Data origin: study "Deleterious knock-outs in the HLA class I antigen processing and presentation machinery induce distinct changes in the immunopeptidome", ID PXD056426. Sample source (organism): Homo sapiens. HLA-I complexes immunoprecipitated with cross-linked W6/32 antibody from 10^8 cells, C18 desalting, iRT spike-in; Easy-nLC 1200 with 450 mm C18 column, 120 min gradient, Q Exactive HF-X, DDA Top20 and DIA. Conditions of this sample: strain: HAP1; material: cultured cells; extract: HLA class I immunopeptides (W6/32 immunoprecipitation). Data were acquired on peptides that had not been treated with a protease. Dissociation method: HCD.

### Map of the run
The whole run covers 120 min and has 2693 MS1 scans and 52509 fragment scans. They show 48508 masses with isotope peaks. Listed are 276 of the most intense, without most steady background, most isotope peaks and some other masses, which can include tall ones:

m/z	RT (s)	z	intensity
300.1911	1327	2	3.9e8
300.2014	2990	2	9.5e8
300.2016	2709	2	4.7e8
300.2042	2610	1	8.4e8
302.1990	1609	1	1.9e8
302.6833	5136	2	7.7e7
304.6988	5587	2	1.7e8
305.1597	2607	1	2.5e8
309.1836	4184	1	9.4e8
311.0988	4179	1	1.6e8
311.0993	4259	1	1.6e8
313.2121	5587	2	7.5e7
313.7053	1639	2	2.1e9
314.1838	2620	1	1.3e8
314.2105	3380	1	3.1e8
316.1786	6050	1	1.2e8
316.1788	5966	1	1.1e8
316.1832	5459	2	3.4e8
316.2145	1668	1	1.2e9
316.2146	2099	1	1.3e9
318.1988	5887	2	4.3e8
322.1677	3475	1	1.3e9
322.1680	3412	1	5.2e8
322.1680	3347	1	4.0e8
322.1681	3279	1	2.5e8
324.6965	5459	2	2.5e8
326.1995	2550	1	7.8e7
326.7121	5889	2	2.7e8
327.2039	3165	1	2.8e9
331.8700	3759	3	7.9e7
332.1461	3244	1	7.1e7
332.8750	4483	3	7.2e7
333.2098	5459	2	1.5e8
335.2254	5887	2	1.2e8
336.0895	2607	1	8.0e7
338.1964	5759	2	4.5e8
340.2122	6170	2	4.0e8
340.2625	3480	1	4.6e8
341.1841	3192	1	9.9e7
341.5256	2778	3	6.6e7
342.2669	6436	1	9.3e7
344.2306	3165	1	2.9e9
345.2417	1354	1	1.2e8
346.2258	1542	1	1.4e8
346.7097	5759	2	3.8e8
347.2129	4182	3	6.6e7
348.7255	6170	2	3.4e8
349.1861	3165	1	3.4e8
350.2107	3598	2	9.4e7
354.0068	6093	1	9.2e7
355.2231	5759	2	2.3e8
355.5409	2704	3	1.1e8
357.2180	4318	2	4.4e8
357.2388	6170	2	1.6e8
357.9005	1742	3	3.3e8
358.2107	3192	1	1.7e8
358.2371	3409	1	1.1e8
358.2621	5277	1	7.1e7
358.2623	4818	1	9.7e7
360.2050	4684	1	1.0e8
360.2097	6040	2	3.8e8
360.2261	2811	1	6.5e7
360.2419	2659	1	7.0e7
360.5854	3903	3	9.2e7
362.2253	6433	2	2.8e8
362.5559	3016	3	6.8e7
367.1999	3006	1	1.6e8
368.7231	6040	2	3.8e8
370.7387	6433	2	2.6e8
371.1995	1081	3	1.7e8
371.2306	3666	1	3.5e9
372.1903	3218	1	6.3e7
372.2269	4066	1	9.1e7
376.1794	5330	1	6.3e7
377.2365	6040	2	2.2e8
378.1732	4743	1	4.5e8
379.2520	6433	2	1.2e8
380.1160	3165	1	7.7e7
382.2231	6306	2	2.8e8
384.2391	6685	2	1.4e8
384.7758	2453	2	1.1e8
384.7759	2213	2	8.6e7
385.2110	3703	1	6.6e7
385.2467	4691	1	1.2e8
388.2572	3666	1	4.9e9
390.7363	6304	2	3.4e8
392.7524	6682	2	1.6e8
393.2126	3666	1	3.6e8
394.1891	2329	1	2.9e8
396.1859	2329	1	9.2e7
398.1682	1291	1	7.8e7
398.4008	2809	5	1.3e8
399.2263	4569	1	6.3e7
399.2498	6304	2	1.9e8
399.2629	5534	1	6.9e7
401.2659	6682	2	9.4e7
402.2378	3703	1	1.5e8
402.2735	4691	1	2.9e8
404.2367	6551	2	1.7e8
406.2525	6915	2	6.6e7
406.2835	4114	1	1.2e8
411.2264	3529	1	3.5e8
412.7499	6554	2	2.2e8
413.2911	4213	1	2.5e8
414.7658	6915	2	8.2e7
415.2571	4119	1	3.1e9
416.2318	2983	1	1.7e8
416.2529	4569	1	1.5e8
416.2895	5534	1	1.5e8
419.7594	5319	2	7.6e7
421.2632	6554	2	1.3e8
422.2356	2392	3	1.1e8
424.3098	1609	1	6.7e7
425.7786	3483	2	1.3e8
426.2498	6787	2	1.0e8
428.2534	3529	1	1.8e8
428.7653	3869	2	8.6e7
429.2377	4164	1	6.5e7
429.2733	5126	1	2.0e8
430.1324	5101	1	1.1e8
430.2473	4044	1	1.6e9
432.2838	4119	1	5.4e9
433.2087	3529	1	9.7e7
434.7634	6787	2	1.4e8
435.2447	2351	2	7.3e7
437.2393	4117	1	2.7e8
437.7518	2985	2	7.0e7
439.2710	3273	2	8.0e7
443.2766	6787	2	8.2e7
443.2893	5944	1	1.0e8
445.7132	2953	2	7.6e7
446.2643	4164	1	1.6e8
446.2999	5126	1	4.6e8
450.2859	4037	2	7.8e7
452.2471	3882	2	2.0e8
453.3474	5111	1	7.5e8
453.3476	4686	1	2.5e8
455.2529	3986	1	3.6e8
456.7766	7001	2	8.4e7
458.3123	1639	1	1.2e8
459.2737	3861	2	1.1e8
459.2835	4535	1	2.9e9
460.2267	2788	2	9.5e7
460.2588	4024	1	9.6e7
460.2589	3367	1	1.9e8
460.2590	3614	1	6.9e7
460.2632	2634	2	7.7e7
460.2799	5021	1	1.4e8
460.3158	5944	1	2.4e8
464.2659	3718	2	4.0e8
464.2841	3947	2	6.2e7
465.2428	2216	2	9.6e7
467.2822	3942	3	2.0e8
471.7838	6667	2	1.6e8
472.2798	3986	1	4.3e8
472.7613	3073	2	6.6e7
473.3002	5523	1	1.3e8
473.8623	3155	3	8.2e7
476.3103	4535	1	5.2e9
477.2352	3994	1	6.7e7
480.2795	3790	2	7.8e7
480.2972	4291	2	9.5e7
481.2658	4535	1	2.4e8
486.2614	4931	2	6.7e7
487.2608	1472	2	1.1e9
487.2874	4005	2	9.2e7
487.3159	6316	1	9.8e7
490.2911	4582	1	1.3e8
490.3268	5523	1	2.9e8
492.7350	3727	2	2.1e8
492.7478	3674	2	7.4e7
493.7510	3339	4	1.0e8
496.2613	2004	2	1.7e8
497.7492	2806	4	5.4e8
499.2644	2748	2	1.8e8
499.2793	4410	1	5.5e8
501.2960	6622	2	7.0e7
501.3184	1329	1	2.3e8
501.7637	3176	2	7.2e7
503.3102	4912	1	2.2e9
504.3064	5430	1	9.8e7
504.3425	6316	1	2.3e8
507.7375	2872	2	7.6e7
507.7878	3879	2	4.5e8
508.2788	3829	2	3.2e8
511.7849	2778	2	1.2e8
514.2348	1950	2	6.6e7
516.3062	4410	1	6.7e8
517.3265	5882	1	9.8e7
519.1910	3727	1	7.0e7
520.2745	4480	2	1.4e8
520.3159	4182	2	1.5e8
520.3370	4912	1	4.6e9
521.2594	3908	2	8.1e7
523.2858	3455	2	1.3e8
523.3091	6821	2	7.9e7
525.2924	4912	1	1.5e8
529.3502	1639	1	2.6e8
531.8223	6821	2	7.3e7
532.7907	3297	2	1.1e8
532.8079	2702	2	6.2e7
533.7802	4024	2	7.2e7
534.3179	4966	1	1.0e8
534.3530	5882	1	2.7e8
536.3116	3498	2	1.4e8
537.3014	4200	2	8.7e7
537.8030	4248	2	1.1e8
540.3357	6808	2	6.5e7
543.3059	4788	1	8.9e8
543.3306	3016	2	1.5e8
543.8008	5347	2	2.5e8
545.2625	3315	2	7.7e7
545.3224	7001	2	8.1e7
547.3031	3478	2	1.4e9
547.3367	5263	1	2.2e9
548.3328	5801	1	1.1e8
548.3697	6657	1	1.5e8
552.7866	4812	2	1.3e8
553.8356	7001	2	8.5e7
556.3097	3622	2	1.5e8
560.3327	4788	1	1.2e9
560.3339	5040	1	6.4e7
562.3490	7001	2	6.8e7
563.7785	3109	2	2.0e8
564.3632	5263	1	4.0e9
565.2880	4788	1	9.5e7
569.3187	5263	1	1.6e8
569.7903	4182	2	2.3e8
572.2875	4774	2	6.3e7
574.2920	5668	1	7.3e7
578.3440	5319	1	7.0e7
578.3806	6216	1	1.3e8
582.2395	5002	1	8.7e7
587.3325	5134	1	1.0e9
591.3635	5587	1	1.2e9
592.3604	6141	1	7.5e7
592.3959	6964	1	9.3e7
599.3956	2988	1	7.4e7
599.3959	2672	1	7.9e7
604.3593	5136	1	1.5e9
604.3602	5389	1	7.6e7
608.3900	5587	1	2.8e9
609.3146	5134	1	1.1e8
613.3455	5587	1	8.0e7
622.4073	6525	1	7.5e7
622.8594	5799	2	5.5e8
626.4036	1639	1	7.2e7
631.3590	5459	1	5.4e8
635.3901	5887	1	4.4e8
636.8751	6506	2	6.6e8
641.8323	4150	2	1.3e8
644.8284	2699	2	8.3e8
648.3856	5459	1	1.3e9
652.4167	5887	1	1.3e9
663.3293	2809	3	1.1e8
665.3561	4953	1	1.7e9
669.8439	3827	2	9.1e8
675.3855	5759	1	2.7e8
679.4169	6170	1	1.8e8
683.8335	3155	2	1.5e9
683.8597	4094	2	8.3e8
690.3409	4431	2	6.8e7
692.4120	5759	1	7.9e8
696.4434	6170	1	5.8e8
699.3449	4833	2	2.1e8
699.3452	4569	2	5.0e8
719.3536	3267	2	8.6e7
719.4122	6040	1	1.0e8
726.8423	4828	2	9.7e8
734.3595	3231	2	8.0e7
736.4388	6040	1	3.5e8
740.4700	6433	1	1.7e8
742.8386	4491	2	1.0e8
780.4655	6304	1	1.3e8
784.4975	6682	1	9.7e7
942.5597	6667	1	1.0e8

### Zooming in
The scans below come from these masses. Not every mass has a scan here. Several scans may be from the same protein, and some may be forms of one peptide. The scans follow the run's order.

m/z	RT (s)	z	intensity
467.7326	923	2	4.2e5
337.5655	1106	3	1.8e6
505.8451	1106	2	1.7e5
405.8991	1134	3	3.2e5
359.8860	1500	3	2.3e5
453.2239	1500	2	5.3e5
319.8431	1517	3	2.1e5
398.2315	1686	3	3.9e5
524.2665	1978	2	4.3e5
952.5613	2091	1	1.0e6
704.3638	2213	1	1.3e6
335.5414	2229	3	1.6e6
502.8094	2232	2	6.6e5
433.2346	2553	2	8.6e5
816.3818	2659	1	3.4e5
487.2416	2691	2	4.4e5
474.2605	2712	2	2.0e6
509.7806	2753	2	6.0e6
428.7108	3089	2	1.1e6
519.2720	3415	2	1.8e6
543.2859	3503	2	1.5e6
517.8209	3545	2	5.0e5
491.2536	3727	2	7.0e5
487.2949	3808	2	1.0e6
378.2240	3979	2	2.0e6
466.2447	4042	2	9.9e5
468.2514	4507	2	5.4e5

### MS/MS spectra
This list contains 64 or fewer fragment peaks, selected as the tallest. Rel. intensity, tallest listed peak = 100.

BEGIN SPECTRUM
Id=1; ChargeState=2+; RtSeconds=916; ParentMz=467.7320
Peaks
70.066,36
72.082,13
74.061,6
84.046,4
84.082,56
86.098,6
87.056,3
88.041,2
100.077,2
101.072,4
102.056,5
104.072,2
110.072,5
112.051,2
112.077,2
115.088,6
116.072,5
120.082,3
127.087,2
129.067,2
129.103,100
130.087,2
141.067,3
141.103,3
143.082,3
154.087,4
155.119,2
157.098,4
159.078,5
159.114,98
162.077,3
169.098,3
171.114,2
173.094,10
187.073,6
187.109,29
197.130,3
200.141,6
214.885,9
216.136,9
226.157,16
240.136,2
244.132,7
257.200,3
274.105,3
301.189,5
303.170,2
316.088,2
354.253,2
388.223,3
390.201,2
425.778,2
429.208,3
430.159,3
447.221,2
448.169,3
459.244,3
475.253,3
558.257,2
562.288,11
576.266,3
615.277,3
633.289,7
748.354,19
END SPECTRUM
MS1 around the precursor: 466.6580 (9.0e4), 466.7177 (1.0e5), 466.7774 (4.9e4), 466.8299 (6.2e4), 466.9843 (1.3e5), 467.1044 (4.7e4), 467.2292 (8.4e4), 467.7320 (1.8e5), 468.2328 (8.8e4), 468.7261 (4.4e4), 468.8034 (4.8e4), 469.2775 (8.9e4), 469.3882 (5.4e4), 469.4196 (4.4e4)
Call: SVGESSSKGP
Certainty: confident
Fragment annotation:
m/z 116.072: y1
m/z 173.094: y2
m/z 301.189: y3
m/z 388.223: y4
m/z 475.253: y5
m/z 562.288: y6
m/z 748.354: y8
m/z 187.109: b2
m/z 244.132: b3
m/z 169.098: b2-H2O
m/z 159.114: a2
m/z 216.136: a3
m/z 129.103: int VG-CO
m/z 157.098: int VG
m/z 159.078: int GE-CO
m/z 187.073: int GE
m/z 274.105: int GES
m/z 303.170: int SSK
m/z 390.201: int SSSK
m/z 70.066: immonium P
m/z 72.082: immonium V
m/z 84.046: immonium E-H2O
m/z 84.082: immonium K-NH3
m/z 102.056: immonium E

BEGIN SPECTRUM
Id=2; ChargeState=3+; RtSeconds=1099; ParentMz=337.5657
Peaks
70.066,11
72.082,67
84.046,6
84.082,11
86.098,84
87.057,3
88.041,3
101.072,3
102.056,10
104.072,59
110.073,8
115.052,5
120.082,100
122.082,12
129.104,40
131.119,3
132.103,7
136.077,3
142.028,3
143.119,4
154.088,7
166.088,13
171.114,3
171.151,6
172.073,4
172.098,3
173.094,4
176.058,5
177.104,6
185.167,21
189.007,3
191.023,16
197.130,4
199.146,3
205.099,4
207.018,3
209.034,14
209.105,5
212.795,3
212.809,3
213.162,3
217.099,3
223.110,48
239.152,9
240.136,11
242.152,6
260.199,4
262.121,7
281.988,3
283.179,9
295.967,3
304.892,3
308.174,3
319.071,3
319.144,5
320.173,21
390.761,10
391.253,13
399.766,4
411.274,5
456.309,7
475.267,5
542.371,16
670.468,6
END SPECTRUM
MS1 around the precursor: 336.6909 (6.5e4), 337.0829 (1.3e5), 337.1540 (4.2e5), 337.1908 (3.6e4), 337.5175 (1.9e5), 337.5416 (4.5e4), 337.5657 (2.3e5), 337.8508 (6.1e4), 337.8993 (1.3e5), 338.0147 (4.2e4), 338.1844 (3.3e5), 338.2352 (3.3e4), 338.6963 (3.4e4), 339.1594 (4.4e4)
Call: VIQKPGKKL
Certainty: confident
Fragment annotation:
m/z 132.103: y1
m/z 260.199: y2
m/z 542.371: y5
m/z 670.468: y6
m/z 399.766: y7²⁺
m/z 456.309: y8²⁺
m/z 213.162: b2
m/z 391.253: y7-NH3²⁺
m/z 185.167: a2
m/z 283.179: int KPG
m/z 411.274: int KPGK
m/z 70.066: immonium P
m/z 72.082: immonium V
m/z 84.046: immonium Q-NH3
m/z 84.082: immonium K-NH3
m/z 86.098: immonium L/I
m/z 101.072: immonium Q

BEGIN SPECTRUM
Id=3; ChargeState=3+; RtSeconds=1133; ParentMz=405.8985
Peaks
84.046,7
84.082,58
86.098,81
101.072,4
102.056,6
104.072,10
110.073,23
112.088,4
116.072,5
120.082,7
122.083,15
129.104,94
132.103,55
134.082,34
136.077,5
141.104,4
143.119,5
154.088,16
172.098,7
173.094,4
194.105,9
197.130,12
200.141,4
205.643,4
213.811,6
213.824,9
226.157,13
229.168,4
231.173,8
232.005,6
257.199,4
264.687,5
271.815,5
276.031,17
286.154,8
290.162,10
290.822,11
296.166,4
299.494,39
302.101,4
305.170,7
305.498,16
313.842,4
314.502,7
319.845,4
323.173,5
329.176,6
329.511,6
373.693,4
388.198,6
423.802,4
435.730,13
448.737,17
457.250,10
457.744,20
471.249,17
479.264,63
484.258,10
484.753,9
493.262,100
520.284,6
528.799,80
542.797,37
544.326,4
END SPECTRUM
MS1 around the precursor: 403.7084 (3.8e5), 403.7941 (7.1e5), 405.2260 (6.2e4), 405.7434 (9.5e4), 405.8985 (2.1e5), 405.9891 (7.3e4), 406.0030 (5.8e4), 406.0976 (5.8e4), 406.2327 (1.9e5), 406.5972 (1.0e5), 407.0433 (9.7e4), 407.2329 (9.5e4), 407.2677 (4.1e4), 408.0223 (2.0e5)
Call: no reliable match

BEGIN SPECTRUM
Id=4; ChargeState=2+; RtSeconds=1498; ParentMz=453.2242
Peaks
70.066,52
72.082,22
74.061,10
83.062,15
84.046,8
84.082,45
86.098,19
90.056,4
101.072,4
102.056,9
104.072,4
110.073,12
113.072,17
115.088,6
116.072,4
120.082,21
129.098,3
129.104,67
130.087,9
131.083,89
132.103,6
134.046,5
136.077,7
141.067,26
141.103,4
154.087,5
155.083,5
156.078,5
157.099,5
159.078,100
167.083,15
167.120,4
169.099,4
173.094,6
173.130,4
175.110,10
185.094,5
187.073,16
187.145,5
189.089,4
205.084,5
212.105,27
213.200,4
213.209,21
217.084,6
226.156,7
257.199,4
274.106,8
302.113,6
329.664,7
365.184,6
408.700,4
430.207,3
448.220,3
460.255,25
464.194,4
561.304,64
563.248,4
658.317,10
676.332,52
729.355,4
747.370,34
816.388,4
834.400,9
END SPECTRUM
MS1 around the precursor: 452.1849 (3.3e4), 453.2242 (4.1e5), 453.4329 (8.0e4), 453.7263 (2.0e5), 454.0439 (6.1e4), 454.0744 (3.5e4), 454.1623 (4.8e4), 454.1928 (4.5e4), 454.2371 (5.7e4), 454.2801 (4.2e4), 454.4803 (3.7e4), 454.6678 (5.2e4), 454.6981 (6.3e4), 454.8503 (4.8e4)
Call: ASADTGRDL
Certainty: confident
Fragment annotation:
m/z 132.103: y1
m/z 460.255: y4
m/z 561.304: y5
m/z 676.332: y6
m/z 747.370: y7
m/z 834.400: y8
m/z 159.078: b2
m/z 658.317: y6-H2O
m/z 329.664: y6-H2O²⁺
m/z 729.355: y7-H2O
m/z 365.184: y7-H2O²⁺
m/z 816.388: y8-H2O
m/z 408.700: y8-H2O²⁺
m/z 141.067: b2-H2O
m/z 212.105: b3-H2O
m/z 131.083: a2
m/z 187.073: int AD
m/z 189.089: int DT-CO
m/z 217.084: int DT
m/z 274.106: int SAD
m/z 430.207: int DTGR
m/z 74.061: immonium T
m/z 86.098: immonium L/I

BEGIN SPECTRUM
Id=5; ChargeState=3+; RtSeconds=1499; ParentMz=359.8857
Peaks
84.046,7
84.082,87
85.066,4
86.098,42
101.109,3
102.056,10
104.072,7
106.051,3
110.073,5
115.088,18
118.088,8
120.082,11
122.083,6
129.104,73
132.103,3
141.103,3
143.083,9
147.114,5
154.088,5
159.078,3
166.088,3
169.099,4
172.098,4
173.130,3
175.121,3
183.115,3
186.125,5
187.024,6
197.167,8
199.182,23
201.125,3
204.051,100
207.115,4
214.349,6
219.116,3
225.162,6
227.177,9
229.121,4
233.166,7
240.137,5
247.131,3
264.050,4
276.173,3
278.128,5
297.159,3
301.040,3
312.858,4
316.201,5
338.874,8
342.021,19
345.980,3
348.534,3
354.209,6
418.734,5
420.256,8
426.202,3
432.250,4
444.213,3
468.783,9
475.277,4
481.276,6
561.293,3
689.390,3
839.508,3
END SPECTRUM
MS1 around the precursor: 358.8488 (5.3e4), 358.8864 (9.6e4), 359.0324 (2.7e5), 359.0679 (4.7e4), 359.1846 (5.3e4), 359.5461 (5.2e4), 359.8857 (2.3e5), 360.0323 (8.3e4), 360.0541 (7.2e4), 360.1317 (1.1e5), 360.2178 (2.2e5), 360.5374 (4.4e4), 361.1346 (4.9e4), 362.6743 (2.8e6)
Call: KLFKEGKEV
Certainty: confident
Fragment annotation:
m/z 118.088: y1
m/z 247.131: y2
m/z 432.250: y4
m/z 561.293: y5
m/z 689.390: y6
m/z 418.734: y7²⁺
m/z 475.277: y8²⁺
m/z 229.121: y2-H2O
m/z 225.162: b2-NH3
m/z 186.125: b3-H2O²⁺
m/z 101.109: a1
m/z 354.209: prec-NH3³⁺
m/z 84.046: immonium E-H2O
m/z 84.082: immonium K-NH3
m/z 86.098: immonium L/I
m/z 102.056: immonium E
m/z 120.082: immonium F

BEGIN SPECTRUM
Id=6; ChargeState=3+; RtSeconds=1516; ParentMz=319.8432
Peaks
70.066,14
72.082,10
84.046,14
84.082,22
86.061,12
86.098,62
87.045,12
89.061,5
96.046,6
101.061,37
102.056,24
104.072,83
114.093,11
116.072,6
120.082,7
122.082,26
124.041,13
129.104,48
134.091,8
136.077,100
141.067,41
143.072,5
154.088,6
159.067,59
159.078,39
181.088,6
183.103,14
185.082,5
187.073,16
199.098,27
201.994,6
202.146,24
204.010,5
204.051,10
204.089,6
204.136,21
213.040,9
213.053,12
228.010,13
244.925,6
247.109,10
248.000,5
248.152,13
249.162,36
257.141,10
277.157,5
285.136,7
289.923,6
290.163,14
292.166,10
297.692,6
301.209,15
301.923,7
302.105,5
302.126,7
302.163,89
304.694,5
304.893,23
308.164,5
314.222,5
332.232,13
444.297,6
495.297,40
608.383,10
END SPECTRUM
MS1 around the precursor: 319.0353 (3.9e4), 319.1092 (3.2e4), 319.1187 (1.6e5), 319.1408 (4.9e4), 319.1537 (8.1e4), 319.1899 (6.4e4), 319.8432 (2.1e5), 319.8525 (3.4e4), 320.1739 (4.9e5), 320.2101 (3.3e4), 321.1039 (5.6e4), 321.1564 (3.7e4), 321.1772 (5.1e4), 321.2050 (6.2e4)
Call: GEYIYKGK
Certainty: confident
Fragment annotation:
m/z 204.136: y2
m/z 332.232: y3
m/z 495.297: y4
m/z 248.152: y4²⁺
m/z 608.383: y5
m/z 304.694: y5²⁺
m/z 187.073: b2
m/z 129.104: y1-H2O
m/z 314.222: y3-H2O
m/z 159.078: a2
m/z 84.046: immonium E-H2O
m/z 84.082: immonium K-NH3
m/z 86.098: immonium L/I
m/z 102.056: immonium E
m/z 136.077: immonium Y

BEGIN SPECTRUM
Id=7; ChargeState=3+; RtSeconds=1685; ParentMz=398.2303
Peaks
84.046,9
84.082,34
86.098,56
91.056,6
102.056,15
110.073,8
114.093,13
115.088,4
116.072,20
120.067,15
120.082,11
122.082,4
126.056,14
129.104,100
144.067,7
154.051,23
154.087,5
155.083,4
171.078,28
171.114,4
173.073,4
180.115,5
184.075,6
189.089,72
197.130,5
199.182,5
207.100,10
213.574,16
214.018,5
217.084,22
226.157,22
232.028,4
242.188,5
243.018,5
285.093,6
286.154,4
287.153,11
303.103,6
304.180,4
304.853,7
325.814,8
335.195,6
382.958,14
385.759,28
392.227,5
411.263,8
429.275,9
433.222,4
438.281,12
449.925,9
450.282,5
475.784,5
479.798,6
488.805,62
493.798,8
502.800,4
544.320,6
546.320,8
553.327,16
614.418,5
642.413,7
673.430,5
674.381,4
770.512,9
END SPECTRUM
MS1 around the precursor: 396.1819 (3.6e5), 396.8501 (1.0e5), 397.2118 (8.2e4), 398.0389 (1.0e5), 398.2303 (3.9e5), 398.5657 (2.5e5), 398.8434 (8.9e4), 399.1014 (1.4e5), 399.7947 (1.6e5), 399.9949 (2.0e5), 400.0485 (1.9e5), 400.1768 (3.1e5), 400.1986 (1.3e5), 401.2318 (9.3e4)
Call: SEFRPKIKST
Certainty: confident
Fragment annotation:
m/z 120.067: y1
m/z 207.100: y2
m/z 335.195: y3
m/z 673.430: y6
m/z 488.805: y8²⁺
m/z 553.327: y9²⁺
m/z 217.084: b2
m/z 493.798: b8²⁺
m/z 102.056: y1-H2O
m/z 479.798: y8-H2O²⁺
m/z 544.320: y9-H2O²⁺
m/z 189.089: a2
m/z 392.227: prec-H2O³⁺
m/z 433.222: int EFR
m/z 84.046: immonium E-H2O
m/z 84.082: immonium K-NH3
m/z 86.098: immonium L/I
m/z 120.082: immonium F

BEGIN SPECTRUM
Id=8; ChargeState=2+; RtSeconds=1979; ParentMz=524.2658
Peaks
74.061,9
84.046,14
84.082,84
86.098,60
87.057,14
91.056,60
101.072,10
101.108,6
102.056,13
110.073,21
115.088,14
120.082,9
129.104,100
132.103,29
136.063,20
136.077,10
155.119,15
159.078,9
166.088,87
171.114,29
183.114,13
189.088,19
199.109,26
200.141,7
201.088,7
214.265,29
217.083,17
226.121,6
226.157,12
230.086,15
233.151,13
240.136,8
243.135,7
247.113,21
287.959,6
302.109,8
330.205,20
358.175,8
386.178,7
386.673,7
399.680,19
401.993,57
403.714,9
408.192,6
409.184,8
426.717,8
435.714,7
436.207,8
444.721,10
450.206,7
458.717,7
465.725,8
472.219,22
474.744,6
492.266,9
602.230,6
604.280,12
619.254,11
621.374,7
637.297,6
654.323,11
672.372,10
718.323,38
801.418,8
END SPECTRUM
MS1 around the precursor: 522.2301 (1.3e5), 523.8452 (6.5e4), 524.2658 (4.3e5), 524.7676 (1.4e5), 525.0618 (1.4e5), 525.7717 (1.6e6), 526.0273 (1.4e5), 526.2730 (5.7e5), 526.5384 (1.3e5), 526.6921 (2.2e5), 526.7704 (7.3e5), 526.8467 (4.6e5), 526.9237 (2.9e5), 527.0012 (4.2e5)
Call: VM(+15.99)DNKNPTI
Certainty: confident
Fragment annotation:
m/z 132.103: y1
m/z 233.151: y2
m/z 330.205: y3
m/z 801.418: y7
m/z 247.113: b2
m/z 604.280: b5
m/z 718.323: b6
m/z 408.192: b7²⁺
m/z 458.717: b8²⁺
m/z 465.725: y8-H2O²⁺
m/z 183.114: b2-CH4SO
m/z 654.323: b6-CH4SO
m/z 399.680: b7-NH3²⁺
m/z 450.206: b8-NH3²⁺
m/z 492.266: prec-CH4SO²⁺
m/z 358.175: int DNK
m/z 472.219: int DNKN
m/z 74.061: immonium T
m/z 84.082: immonium K-NH3
m/z 86.098: immonium L/I
m/z 87.057: immonium N
m/z 101.108: immonium K

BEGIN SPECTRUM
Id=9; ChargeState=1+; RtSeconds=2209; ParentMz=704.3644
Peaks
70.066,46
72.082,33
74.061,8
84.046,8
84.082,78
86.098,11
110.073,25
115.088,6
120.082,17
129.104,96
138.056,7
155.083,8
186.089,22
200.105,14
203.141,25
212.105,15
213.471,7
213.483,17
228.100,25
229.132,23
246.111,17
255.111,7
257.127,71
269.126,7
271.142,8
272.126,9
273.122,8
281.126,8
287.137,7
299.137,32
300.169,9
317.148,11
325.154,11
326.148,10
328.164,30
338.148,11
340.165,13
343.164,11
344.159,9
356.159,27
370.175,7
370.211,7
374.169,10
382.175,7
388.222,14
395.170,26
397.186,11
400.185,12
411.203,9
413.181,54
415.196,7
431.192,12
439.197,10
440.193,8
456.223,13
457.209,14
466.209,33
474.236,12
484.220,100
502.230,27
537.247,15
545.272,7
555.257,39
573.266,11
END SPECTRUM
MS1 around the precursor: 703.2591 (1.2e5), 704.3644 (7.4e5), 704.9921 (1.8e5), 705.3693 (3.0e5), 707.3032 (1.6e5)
Call: SGTAGGAAL
Certainty: confident
Fragment annotation:
m/z 203.141: y2
m/z 388.222: y5
m/z 246.111: b3
m/z 317.148: b4
m/z 374.169: b5
m/z 431.192: b6
m/z 502.230: b7
m/z 573.266: b8
m/z 299.137: b4-H2O
m/z 356.159: b5-H2O
m/z 413.181: b6-H2O
m/z 484.220: b7-H2O
m/z 555.257: b8-H2O
m/z 474.236: a7
m/z 545.272: a8
m/z 186.089: int AGG
m/z 200.105: int GAA
m/z 257.127: int AGGA
m/z 287.137: int GTAG
m/z 74.061: immonium T
m/z 86.098: immonium L/I

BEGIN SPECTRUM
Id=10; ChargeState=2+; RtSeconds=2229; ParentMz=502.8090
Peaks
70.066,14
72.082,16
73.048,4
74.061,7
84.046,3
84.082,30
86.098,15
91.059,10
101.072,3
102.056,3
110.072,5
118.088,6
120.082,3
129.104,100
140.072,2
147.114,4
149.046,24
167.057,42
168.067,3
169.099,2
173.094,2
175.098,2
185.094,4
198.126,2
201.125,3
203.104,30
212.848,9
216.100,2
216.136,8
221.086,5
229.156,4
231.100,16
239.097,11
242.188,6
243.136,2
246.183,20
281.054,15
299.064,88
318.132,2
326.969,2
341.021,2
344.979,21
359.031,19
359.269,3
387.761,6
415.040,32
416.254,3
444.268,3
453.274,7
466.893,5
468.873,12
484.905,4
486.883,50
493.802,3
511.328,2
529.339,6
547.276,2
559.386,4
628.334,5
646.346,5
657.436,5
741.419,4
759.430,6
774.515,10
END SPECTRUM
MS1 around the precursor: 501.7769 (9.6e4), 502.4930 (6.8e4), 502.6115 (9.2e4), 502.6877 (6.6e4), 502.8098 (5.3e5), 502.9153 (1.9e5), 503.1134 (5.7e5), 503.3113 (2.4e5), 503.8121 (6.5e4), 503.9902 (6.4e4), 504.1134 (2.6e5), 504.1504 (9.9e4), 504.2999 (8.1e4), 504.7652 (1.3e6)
Call: TESKTVIKV
Certainty: confident
Fragment annotation:
m/z 118.088: y1
m/z 246.183: y2
m/z 359.269: y3
m/z 559.386: y5
m/z 774.515: y7
m/z 387.761: y7²⁺
m/z 231.100: b2
m/z 318.132: b3
m/z 547.276: b5
m/z 646.346: b6
m/z 759.430: b7
m/z 444.268: b8²⁺
m/z 229.156: y2-NH3
m/z 628.334: b6-H2O
m/z 741.419: b7-H2O
m/z 74.061: a1
m/z 203.104: a2
m/z 493.802: prec-H2O²⁺
m/z 416.254: int SKTV
m/z 72.082: immonium V
m/z 84.046: immonium E-H2O
m/z 84.082: immonium K-NH3
m/z 86.098: immonium L/I
m/z 102.056: immonium E

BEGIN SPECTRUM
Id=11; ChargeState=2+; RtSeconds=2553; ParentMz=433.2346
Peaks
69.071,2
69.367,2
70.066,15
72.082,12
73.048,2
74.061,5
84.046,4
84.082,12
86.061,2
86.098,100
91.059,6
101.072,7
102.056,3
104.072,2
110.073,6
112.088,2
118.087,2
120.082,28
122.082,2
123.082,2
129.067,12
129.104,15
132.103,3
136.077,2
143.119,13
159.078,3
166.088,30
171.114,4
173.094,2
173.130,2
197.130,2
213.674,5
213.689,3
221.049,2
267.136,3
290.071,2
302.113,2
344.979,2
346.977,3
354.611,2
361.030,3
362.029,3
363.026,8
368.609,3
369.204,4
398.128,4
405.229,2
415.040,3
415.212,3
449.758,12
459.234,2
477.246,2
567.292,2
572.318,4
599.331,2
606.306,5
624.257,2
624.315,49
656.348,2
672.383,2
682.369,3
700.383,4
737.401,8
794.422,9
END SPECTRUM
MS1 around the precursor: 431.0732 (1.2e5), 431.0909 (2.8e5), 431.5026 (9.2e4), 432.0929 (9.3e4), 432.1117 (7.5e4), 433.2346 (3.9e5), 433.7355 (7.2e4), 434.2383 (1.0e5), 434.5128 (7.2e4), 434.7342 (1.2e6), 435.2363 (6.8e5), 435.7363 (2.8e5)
Call: AGIGRSGTF
Certainty: confident
Fragment annotation:
m/z 166.088: y1
m/z 267.136: y2
m/z 567.292: y5
m/z 624.315: y6
m/z 737.401: y7
m/z 369.204: y7²⁺
m/z 794.422: y8
m/z 129.067: b2
m/z 599.331: b7
m/z 700.383: b8
m/z 606.306: y6-H2O
m/z 682.369: b8-H2O
m/z 101.072: a2
m/z 672.383: a8
m/z 143.119: int GI-CO
m/z 159.078: int GT
m/z 171.114: int GI
m/z 74.061: immonium T
m/z 86.098: immonium L/I
m/z 112.088: immonium R-NH3
m/z 120.082: immonium F

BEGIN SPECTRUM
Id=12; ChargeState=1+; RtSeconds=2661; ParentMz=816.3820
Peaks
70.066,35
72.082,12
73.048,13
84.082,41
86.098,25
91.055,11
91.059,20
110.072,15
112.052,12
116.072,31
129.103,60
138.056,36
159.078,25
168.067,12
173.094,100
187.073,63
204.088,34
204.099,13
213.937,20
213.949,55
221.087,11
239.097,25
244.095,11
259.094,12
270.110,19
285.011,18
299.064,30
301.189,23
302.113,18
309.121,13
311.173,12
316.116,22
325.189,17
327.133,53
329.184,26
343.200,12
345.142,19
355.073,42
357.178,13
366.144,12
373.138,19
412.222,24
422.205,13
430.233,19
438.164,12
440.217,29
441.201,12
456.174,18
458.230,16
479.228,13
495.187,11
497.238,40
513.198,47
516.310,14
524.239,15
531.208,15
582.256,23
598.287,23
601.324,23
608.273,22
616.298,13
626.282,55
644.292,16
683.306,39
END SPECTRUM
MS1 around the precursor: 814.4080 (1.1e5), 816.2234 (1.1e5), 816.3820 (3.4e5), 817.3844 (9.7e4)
Call: GEEGTGLGP
Certainty: confident
Fragment annotation:
m/z 116.072: y1
m/z 173.094: y2
m/z 343.200: y4
m/z 187.073: b2
m/z 316.116: b3
m/z 373.138: b4
m/z 531.208: b6
m/z 644.292: b7
m/z 325.189: y4-H2O
m/z 456.174: b5-H2O
m/z 513.198: b6-H2O
m/z 626.282: b7-H2O
m/z 683.306: b8-H2O
m/z 159.078: a2
m/z 345.142: a4
m/z 616.298: a7
m/z 329.184: int GTGL
m/z 70.066: immonium P
m/z 86.098: immonium L/I

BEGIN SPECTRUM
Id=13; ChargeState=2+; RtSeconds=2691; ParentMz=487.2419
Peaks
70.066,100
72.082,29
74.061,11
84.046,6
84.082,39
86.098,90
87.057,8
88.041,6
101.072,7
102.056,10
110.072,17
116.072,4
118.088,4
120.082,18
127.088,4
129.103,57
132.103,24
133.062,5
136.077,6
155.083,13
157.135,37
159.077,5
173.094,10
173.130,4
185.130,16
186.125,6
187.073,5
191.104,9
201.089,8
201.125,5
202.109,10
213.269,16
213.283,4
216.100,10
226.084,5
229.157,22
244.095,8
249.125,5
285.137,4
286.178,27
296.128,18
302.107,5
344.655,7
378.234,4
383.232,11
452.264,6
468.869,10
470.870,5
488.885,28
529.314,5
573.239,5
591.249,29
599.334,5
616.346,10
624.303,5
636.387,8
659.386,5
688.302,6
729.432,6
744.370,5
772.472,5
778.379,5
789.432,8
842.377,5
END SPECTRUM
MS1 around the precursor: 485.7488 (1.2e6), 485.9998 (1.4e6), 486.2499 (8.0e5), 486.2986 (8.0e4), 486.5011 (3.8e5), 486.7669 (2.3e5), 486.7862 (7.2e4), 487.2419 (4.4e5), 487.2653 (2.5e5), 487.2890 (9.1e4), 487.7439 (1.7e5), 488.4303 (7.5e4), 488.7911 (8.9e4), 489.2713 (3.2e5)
Call: KEM(+15.99)EGPPGL
Certainty: likely
Alternative assignments: VGMSESPIGP - unlikely
Fragment annotation, assuming the first:
m/z 132.103: y1
m/z 286.178: y3
m/z 383.232: y4
m/z 591.249: b5
m/z 296.128: b5²⁺
m/z 688.302: b6
m/z 344.655: b6²⁺
m/z 842.377: b8
m/z 573.239: b5-H2O
m/z 624.303: b6-CH4SO
m/z 778.379: b8-CH4SO
m/z 70.066: immonium P
m/z 84.046: immonium E-H2O
m/z 84.082: immonium K-NH3
m/z 86.098: immonium L/I
m/z 102.056: immonium E

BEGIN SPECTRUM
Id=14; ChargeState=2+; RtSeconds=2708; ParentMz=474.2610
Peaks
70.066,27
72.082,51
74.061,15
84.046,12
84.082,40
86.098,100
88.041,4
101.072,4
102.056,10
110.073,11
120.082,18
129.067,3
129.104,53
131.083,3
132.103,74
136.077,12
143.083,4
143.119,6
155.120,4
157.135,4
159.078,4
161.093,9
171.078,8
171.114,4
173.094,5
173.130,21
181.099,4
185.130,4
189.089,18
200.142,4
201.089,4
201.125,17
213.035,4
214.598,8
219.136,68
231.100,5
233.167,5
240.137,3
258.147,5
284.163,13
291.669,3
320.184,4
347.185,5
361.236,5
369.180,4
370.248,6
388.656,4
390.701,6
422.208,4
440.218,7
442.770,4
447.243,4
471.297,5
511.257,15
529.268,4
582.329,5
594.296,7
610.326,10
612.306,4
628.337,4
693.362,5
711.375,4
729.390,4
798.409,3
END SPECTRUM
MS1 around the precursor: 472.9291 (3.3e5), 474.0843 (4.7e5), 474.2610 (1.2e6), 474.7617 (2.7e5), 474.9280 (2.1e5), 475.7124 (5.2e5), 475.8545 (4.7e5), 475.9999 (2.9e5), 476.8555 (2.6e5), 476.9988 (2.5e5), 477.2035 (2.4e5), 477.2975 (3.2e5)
Call: EEKAAVTSL
Certainty: confident
Fragment annotation:
m/z 132.103: y1
m/z 219.136: y2
m/z 320.184: y3
m/z 529.268: b5
m/z 628.337: b6
m/z 729.390: b7
m/z 201.125: y2-H2O
m/z 369.180: b3-H2O
m/z 440.218: b4-H2O
m/z 511.257: b5-H2O
m/z 610.326: b6-H2O
m/z 711.375: b7-H2O
m/z 798.409: b8-H2O
m/z 102.056: a1
m/z 231.100: a2
m/z 143.083: int AA
m/z 143.119: int AV-CO
m/z 161.093: int TS-CO
m/z 171.078: int TS-H2O
m/z 171.114: int AV
m/z 189.089: int TS
m/z 200.142: int KA
m/z 240.137: int EK-H2O
m/z 258.147: int EK
m/z 370.248: int KAAV
m/z 72.082: immonium V
m/z 74.061: immonium T
m/z 84.046: immonium E-H2O
m/z 84.082: immonium K-NH3
m/z 86.098: immonium L/I

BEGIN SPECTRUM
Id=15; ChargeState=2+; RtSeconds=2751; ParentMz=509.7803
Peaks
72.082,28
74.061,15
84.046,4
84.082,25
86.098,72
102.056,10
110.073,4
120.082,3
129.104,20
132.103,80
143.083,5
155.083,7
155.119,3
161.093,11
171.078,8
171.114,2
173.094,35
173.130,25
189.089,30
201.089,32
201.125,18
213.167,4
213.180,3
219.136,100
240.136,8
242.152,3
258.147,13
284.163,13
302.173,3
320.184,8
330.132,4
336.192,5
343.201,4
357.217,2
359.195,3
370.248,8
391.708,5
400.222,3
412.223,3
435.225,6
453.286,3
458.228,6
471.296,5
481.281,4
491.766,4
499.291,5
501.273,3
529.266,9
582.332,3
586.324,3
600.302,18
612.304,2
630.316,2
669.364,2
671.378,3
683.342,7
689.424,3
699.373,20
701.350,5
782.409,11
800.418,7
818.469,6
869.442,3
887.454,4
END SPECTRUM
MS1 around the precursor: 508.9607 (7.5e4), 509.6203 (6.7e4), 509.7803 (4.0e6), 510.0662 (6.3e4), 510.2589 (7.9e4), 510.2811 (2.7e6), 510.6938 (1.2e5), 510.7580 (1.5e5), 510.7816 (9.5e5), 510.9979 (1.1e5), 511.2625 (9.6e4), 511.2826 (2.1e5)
Relative to scan 14, the neutral mass is about 71.04 Da heavier. Shared peaks include scan 14's y1, y2 and y3. Moved by the same mass: that scan's b5 to 600.302 (b6 here), b6 to 699.373 (b7 here), b7 to 800.418 (b8 here).
Call: AEEKAAVTSL
Certainty: confident
Fragment annotation:
m/z 132.103: y1
m/z 219.136: y2
m/z 320.184: y3
m/z 689.424: y7
m/z 818.469: y8
m/z 201.089: b2
m/z 330.132: b3
m/z 458.228: b4
m/z 529.266: b5
m/z 600.302: b6
m/z 699.373: b7
m/z 800.418: b8
m/z 887.454: b9
m/z 201.125: y2-H2O
m/z 302.173: y3-H2O
m/z 782.409: b8-H2O
m/z 391.708: b8-H2O²⁺
m/z 869.442: b9-H2O
m/z 435.225: b9-H2O²⁺
m/z 173.094: a2
m/z 501.273: a5
m/z 671.378: a7
m/z 143.083: int AA
m/z 161.093: int TS-CO
m/z 171.078: int TS-H2O
m/z 171.114: int AV
m/z 189.089: int TS
m/z 240.136: int EK-H2O
m/z 242.152: int AAV
m/z 258.147: int EK
m/z 343.201: int AAVT
m/z 359.195: int AVTS
m/z 370.248: int KAAV
m/z 400.222: int EKAA
m/z 72.082: immonium V
m/z 74.061: immonium T
m/z 84.046: immonium E-H2O
m/z 84.082: immonium K-NH3
m/z 86.098: immonium L/I
m/z 102.056: immonium E

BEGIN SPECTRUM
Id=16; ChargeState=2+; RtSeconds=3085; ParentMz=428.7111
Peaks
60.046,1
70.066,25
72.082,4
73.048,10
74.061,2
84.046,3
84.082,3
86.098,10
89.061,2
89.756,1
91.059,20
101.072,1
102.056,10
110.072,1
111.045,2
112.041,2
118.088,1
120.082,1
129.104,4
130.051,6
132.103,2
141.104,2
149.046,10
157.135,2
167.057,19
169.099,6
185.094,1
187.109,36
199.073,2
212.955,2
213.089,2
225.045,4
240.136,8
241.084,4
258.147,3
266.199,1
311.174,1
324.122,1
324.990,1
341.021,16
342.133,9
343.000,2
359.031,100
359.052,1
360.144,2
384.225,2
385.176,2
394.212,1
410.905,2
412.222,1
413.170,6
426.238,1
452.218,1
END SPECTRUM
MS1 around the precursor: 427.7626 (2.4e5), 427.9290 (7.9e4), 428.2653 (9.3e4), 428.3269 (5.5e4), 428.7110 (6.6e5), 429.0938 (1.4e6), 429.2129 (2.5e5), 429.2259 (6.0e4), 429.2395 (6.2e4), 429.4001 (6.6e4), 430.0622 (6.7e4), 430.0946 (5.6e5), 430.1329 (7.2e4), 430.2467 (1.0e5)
Call: (+42.01)-SETAPAAPA
Certainty: confident
Fragment annotation:
m/z 187.109: y2
m/z 258.147: y3
m/z 426.238: y5
m/z 130.051: b1
m/z 360.144: b3
m/z 169.099: y2-H2O
m/z 240.136: y3-H2O
m/z 311.174: y4-H2O
m/z 241.084: b2-H2O
m/z 342.133: b3-H2O
m/z 413.170: b4-H2O
m/z 102.056: a1
m/z 60.046: immonium S
m/z 70.066: immonium P
m/z 74.061: immonium T
m/z 84.046: immonium E-H2O

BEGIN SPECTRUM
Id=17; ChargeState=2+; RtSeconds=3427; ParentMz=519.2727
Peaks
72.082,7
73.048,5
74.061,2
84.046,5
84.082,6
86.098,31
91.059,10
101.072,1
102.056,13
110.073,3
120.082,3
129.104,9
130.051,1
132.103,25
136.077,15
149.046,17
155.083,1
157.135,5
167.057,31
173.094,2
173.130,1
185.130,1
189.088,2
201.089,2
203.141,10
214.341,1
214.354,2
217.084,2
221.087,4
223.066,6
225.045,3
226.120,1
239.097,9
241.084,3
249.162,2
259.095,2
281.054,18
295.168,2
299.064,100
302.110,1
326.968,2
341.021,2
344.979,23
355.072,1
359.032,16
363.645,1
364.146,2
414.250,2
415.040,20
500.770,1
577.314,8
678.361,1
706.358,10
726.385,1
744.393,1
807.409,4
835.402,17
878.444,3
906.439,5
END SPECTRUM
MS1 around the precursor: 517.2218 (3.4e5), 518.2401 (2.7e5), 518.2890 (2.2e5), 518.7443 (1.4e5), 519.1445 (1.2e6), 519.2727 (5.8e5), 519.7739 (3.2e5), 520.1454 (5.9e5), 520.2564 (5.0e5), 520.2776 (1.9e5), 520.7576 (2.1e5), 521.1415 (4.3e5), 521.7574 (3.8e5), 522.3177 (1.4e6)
Call: RLSGYEEAL
Certainty: confident
Fragment annotation:
m/z 132.103: y1
m/z 203.141: y2
m/z 414.250: b4
m/z 577.314: b5
m/z 706.358: b6
m/z 835.402: b7
m/z 906.439: b8
m/z 185.130: y2-H2O
m/z 678.361: a6
m/z 807.409: a7
m/z 878.444: a8
m/z 84.046: immonium E-H2O
m/z 86.098: immonium L/I
m/z 102.056: immonium E
m/z 136.077: immonium Y

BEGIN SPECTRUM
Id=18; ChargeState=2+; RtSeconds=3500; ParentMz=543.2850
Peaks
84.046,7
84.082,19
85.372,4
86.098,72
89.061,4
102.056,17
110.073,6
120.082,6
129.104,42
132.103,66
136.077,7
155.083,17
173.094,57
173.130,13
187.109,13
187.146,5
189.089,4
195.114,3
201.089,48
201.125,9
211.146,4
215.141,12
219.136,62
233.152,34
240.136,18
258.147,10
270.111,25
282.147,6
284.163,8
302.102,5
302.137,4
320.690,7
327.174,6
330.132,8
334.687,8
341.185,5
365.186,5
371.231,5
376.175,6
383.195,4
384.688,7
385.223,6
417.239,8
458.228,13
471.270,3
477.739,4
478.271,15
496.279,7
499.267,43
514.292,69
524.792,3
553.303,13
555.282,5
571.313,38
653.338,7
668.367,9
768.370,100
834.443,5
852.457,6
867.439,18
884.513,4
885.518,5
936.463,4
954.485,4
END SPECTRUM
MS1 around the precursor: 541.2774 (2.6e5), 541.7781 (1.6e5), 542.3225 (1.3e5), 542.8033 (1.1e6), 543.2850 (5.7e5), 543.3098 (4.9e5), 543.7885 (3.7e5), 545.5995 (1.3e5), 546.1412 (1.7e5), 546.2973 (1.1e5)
Call: REVNPGDVSL
Certainty: probable
Fragment annotation:
m/z 132.103: y1
m/z 219.136: y2
m/z 385.223: b3
m/z 499.267: b4
m/z 653.338: b6
m/z 327.174: b6²⁺
m/z 768.370: b7
m/z 384.688: b7²⁺
m/z 867.439: b8
m/z 477.739: b9²⁺
m/z 201.125: y2-H2O
m/z 376.175: b7-NH3²⁺
m/z 936.463: b9-H2O
m/z 471.270: a4
m/z 155.083: int PG
m/z 187.109: int VS
m/z 270.111: int PGD
m/z 302.137: int DVS
m/z 84.046: immonium E-H2O
m/z 86.098: immonium L/I
m/z 102.056: immonium E

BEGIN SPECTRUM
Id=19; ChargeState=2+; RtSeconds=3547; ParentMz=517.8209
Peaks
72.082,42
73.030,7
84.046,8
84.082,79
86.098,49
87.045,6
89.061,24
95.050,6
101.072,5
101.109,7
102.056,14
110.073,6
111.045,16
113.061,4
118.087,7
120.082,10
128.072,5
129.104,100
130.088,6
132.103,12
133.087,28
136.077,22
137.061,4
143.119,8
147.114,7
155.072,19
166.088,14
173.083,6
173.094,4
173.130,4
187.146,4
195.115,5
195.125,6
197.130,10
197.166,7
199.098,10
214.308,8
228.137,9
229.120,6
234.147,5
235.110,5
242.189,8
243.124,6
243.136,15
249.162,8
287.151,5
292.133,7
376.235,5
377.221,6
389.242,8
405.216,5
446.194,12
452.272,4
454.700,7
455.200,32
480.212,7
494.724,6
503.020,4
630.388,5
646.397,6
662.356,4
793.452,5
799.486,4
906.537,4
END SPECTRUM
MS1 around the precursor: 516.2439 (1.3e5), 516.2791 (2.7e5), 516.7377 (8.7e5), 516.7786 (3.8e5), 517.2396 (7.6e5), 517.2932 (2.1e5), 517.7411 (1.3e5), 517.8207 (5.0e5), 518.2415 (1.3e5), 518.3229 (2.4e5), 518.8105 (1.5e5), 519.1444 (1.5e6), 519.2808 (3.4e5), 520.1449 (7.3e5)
Call: KLYAGLKEL
Certainty: confident
Fragment annotation:
m/z 132.103: y1
m/z 389.242: y3
m/z 630.388: y6
m/z 793.452: y7
m/z 906.537: y8
m/z 242.189: b2
m/z 646.397: b6
m/z 452.272: b8²⁺
m/z 243.136: y2-H2O
m/z 101.109: a1
m/z 84.046: immonium E-H2O
m/z 84.082: immonium K-NH3
m/z 86.098: immonium L/I
m/z 102.056: immonium E
m/z 136.077: immonium Y

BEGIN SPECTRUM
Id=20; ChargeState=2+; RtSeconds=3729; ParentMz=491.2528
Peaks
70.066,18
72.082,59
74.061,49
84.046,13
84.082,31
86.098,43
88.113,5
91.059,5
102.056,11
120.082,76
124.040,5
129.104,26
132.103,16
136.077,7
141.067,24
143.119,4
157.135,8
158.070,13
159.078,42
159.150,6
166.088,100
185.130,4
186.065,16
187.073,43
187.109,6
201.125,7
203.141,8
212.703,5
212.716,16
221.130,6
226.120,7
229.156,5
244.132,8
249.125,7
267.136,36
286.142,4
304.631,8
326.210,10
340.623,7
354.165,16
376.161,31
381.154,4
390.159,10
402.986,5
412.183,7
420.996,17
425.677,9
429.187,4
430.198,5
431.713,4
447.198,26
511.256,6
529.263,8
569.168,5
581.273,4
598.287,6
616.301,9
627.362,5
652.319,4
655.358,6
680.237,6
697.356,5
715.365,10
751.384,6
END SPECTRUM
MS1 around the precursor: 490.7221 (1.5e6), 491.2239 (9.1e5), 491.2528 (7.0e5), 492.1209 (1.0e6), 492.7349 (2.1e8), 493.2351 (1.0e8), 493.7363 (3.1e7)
Call: GEDKVSVTF
Certainty: confident
Fragment annotation:
m/z 166.088: y1
m/z 267.136: y2
m/z 187.073: b2
m/z 430.198: b4
m/z 529.263: b5
m/z 616.301: b6
m/z 715.365: b7
m/z 249.125: y2-H2O
m/z 412.183: b4-H2O
m/z 511.256: b5-H2O
m/z 598.287: b6-H2O
m/z 697.356: b7-H2O
m/z 159.078: a2
m/z 187.109: int VS
m/z 201.125: int VT
m/z 244.132: int DK
m/z 72.082: immonium V
m/z 74.061: immonium T
m/z 84.046: immonium E-H2O
m/z 84.082: immonium K-NH3
m/z 102.056: immonium E
m/z 120.082: immonium F

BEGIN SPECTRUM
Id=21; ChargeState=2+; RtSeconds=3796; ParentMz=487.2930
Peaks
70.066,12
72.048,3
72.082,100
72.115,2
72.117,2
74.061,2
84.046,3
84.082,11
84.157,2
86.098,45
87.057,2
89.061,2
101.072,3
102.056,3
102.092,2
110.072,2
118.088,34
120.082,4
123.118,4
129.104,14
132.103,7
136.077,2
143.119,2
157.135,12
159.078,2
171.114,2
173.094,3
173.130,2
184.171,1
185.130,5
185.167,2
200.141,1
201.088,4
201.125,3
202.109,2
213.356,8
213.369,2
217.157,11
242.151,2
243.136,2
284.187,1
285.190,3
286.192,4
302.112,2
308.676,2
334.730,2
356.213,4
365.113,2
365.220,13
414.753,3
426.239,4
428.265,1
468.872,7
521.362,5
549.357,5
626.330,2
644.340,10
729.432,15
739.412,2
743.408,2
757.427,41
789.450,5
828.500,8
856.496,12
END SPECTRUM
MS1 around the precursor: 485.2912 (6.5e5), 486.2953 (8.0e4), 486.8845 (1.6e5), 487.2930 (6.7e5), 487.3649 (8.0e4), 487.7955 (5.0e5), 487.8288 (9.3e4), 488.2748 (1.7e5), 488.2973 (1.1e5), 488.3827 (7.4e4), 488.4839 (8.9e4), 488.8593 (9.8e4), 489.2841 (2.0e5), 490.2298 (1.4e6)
Call: ALSRESLVV
Certainty: confident
Fragment annotation:
m/z 118.088: y1
m/z 217.157: y2
m/z 789.450: y7
m/z 185.130: b2
m/z 428.265: b4
m/z 644.340: b6
m/z 757.427: b7
m/z 856.496: b8
m/z 626.330: b6-H2O
m/z 739.412: b7-H2O
m/z 157.135: a2
m/z 729.432: a7
m/z 828.500: a8
m/z 173.130: int LS-CO
m/z 201.125: int LS
m/z 72.082: immonium V
m/z 84.046: immonium E-H2O
m/z 86.098: immonium L/I
m/z 102.056: immonium E

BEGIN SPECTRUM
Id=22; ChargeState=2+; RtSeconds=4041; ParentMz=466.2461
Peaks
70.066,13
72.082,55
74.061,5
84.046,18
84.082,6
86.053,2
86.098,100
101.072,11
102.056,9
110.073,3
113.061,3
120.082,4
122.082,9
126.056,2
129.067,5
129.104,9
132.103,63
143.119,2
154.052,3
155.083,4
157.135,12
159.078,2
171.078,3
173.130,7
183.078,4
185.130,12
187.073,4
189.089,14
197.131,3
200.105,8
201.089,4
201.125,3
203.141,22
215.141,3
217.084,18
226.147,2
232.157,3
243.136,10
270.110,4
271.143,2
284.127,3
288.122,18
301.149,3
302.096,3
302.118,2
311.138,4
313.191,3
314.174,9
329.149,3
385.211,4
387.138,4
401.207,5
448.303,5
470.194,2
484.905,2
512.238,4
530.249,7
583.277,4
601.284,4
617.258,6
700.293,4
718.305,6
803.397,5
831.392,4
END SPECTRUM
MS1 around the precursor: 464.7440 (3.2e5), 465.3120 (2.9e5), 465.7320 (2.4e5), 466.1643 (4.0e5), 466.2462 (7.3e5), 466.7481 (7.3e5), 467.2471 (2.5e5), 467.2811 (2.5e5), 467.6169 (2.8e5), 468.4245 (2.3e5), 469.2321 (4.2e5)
Call: SEALEAQAL
Certainty: confident
Fragment annotation:
m/z 132.103: y1
m/z 203.141: y2
m/z 217.084: b2
m/z 288.122: b3
m/z 401.207: b4
m/z 530.249: b5
m/z 601.284: b6
m/z 185.130: y2-H2O
m/z 313.191: y3-H2O
m/z 314.174: y3-NH3
m/z 385.211: y4-NH3
m/z 270.110: b3-H2O
m/z 512.238: b5-H2O
m/z 583.277: b6-H2O
m/z 189.089: a2
m/z 183.078: int EA-H2O
m/z 200.105: int AQ
m/z 201.089: int EA
m/z 215.141: int LE-CO
m/z 243.136: int LE
m/z 271.143: int AQA
m/z 311.138: int EAQ-H2O
m/z 329.149: int EAQ
m/z 84.046: immonium E-H2O
m/z 86.098: immonium L/I
m/z 101.072: immonium Q
m/z 102.056: immonium E

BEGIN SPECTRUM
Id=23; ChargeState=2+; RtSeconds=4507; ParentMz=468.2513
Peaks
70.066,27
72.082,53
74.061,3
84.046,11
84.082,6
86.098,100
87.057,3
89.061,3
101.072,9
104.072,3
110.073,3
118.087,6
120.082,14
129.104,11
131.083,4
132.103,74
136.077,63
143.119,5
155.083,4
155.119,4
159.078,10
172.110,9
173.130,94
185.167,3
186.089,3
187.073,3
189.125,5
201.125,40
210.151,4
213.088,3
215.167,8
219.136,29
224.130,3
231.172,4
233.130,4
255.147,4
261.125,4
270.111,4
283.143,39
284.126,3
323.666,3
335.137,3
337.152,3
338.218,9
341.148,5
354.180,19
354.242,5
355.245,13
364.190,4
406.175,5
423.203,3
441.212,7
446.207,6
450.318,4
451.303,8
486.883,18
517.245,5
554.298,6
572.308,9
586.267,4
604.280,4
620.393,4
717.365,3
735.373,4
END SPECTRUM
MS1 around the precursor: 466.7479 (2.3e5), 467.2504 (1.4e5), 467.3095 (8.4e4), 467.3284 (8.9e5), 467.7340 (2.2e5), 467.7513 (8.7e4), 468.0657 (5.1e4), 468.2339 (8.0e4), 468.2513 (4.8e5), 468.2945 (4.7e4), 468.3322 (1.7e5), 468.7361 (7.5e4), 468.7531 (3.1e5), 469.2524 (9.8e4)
Call: SIYPGQASL
Certainty: confident
Fragment annotation:
m/z 132.103: y1
m/z 219.136: y2
m/z 572.308: y6
m/z 735.373: y7
m/z 201.125: b2
m/z 364.190: b3
m/z 717.365: b7
m/z 554.298: y6-H2O
m/z 173.130: a2
m/z 131.083: int AS-CO
m/z 155.083: int PG
m/z 159.078: int AS
m/z 186.089: int GQ
m/z 233.130: int YP-CO
m/z 261.125: int YP
m/z 283.143: int PGQ
m/z 354.180: int PGQA
m/z 441.212: int PGQAS
m/z 446.207: int YPGQ
m/z 70.066: immonium P
m/z 84.046: immonium Q-NH3
m/z 86.098: immonium L/I
m/z 101.072: immonium Q
m/z 136.077: immonium Y

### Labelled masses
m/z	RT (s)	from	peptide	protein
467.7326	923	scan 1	SVGESSSKGP	KRT10 (or a close relative), a contaminant
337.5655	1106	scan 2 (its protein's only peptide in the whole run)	VIQKPGKKL	HMBOX1 (rests on one peptide)
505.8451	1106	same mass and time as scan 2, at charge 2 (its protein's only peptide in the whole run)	VIQKPGKKL	HMBOX1 (rests on one peptide)
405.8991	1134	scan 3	not assigned	-
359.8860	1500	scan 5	KLFKEGKEV	BPTF
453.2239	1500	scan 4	ASADTGRDL	SPTBN2
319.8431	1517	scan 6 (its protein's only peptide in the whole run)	GEYIYKGK	YJU2 (rests on one peptide)
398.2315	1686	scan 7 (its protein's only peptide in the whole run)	SEFRPKIKST	HMGB3 (rests on one peptide)
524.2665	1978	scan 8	VM(+15.99)DNKNPTI	CKAP5
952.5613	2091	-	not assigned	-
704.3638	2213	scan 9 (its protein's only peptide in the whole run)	SGTAGGAAL	PPP1R14B (rests on one peptide)
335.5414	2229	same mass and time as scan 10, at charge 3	TESKTVIKV	BPTF
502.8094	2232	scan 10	TESKTVIKV	BPTF
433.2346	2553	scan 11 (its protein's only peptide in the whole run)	AGIGRSGTF	PTPN2 (or a close relative) (rests on one peptide)
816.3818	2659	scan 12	GEEGTGLGP	HECTD1
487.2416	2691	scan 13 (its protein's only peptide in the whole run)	KEM(+15.99)EGPPGL (uncertain)	H6PD, if the peptide is right (rests on one peptide)
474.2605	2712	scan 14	EEKAAVTSL	Hemoglobin fetal subunit beta (P02081) of Bos taurus (or a close relative), a contaminant
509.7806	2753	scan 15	AEEKAAVTSL	Hemoglobin fetal subunit beta (P02081) of Bos taurus (or a close relative), a contaminant
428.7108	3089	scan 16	(+42.01)-SETAPAAPA	H1-2 (or a close relative)
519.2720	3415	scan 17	RLSGYEEAL	CKAP5
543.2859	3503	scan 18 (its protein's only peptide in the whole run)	REVNPGDVSL	ZGRF1 (rests on one peptide)
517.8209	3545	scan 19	KLYAGLKEL	SPTBN2
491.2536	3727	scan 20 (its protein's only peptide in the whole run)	GEDKVSVTF	CNTNAP3B (or a close relative) (rests on one peptide)
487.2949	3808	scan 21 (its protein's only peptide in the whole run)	ALSRESLVV	LSR (rests on one peptide)
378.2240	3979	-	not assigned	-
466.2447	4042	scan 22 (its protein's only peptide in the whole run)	SEALEAQAL	CCNO (rests on one peptide)
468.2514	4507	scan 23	SIYPGQASL	PTK2

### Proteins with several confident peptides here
- Scans 4 and 19: 2 peptides of Spectrin beta chain, non-erythrocytic 2 (SPTBN2, O15020). These scans cover residues 665-673 and 1674-1682 of its 2390 residues.
- Scans 5 and 10: 2 peptides of Nucleosome-remodeling factor subunit BPTF (BPTF, Q12830). These scans cover residues 804-812 and 1723-1731 of its 3046 residues.
- Scans 8 and 17: 2 peptides of Cytoskeleton-associated protein 5 (CKAP5, Q14008). These scans cover residues 24-32 and 404-412 of its 2032 residues.
- Scans 14 and 15: 2 peptides of Hemoglobin fetal subunit beta (P02081, Bos taurus), a common contaminant. These scans cover residues 4-13 of its 145 residues.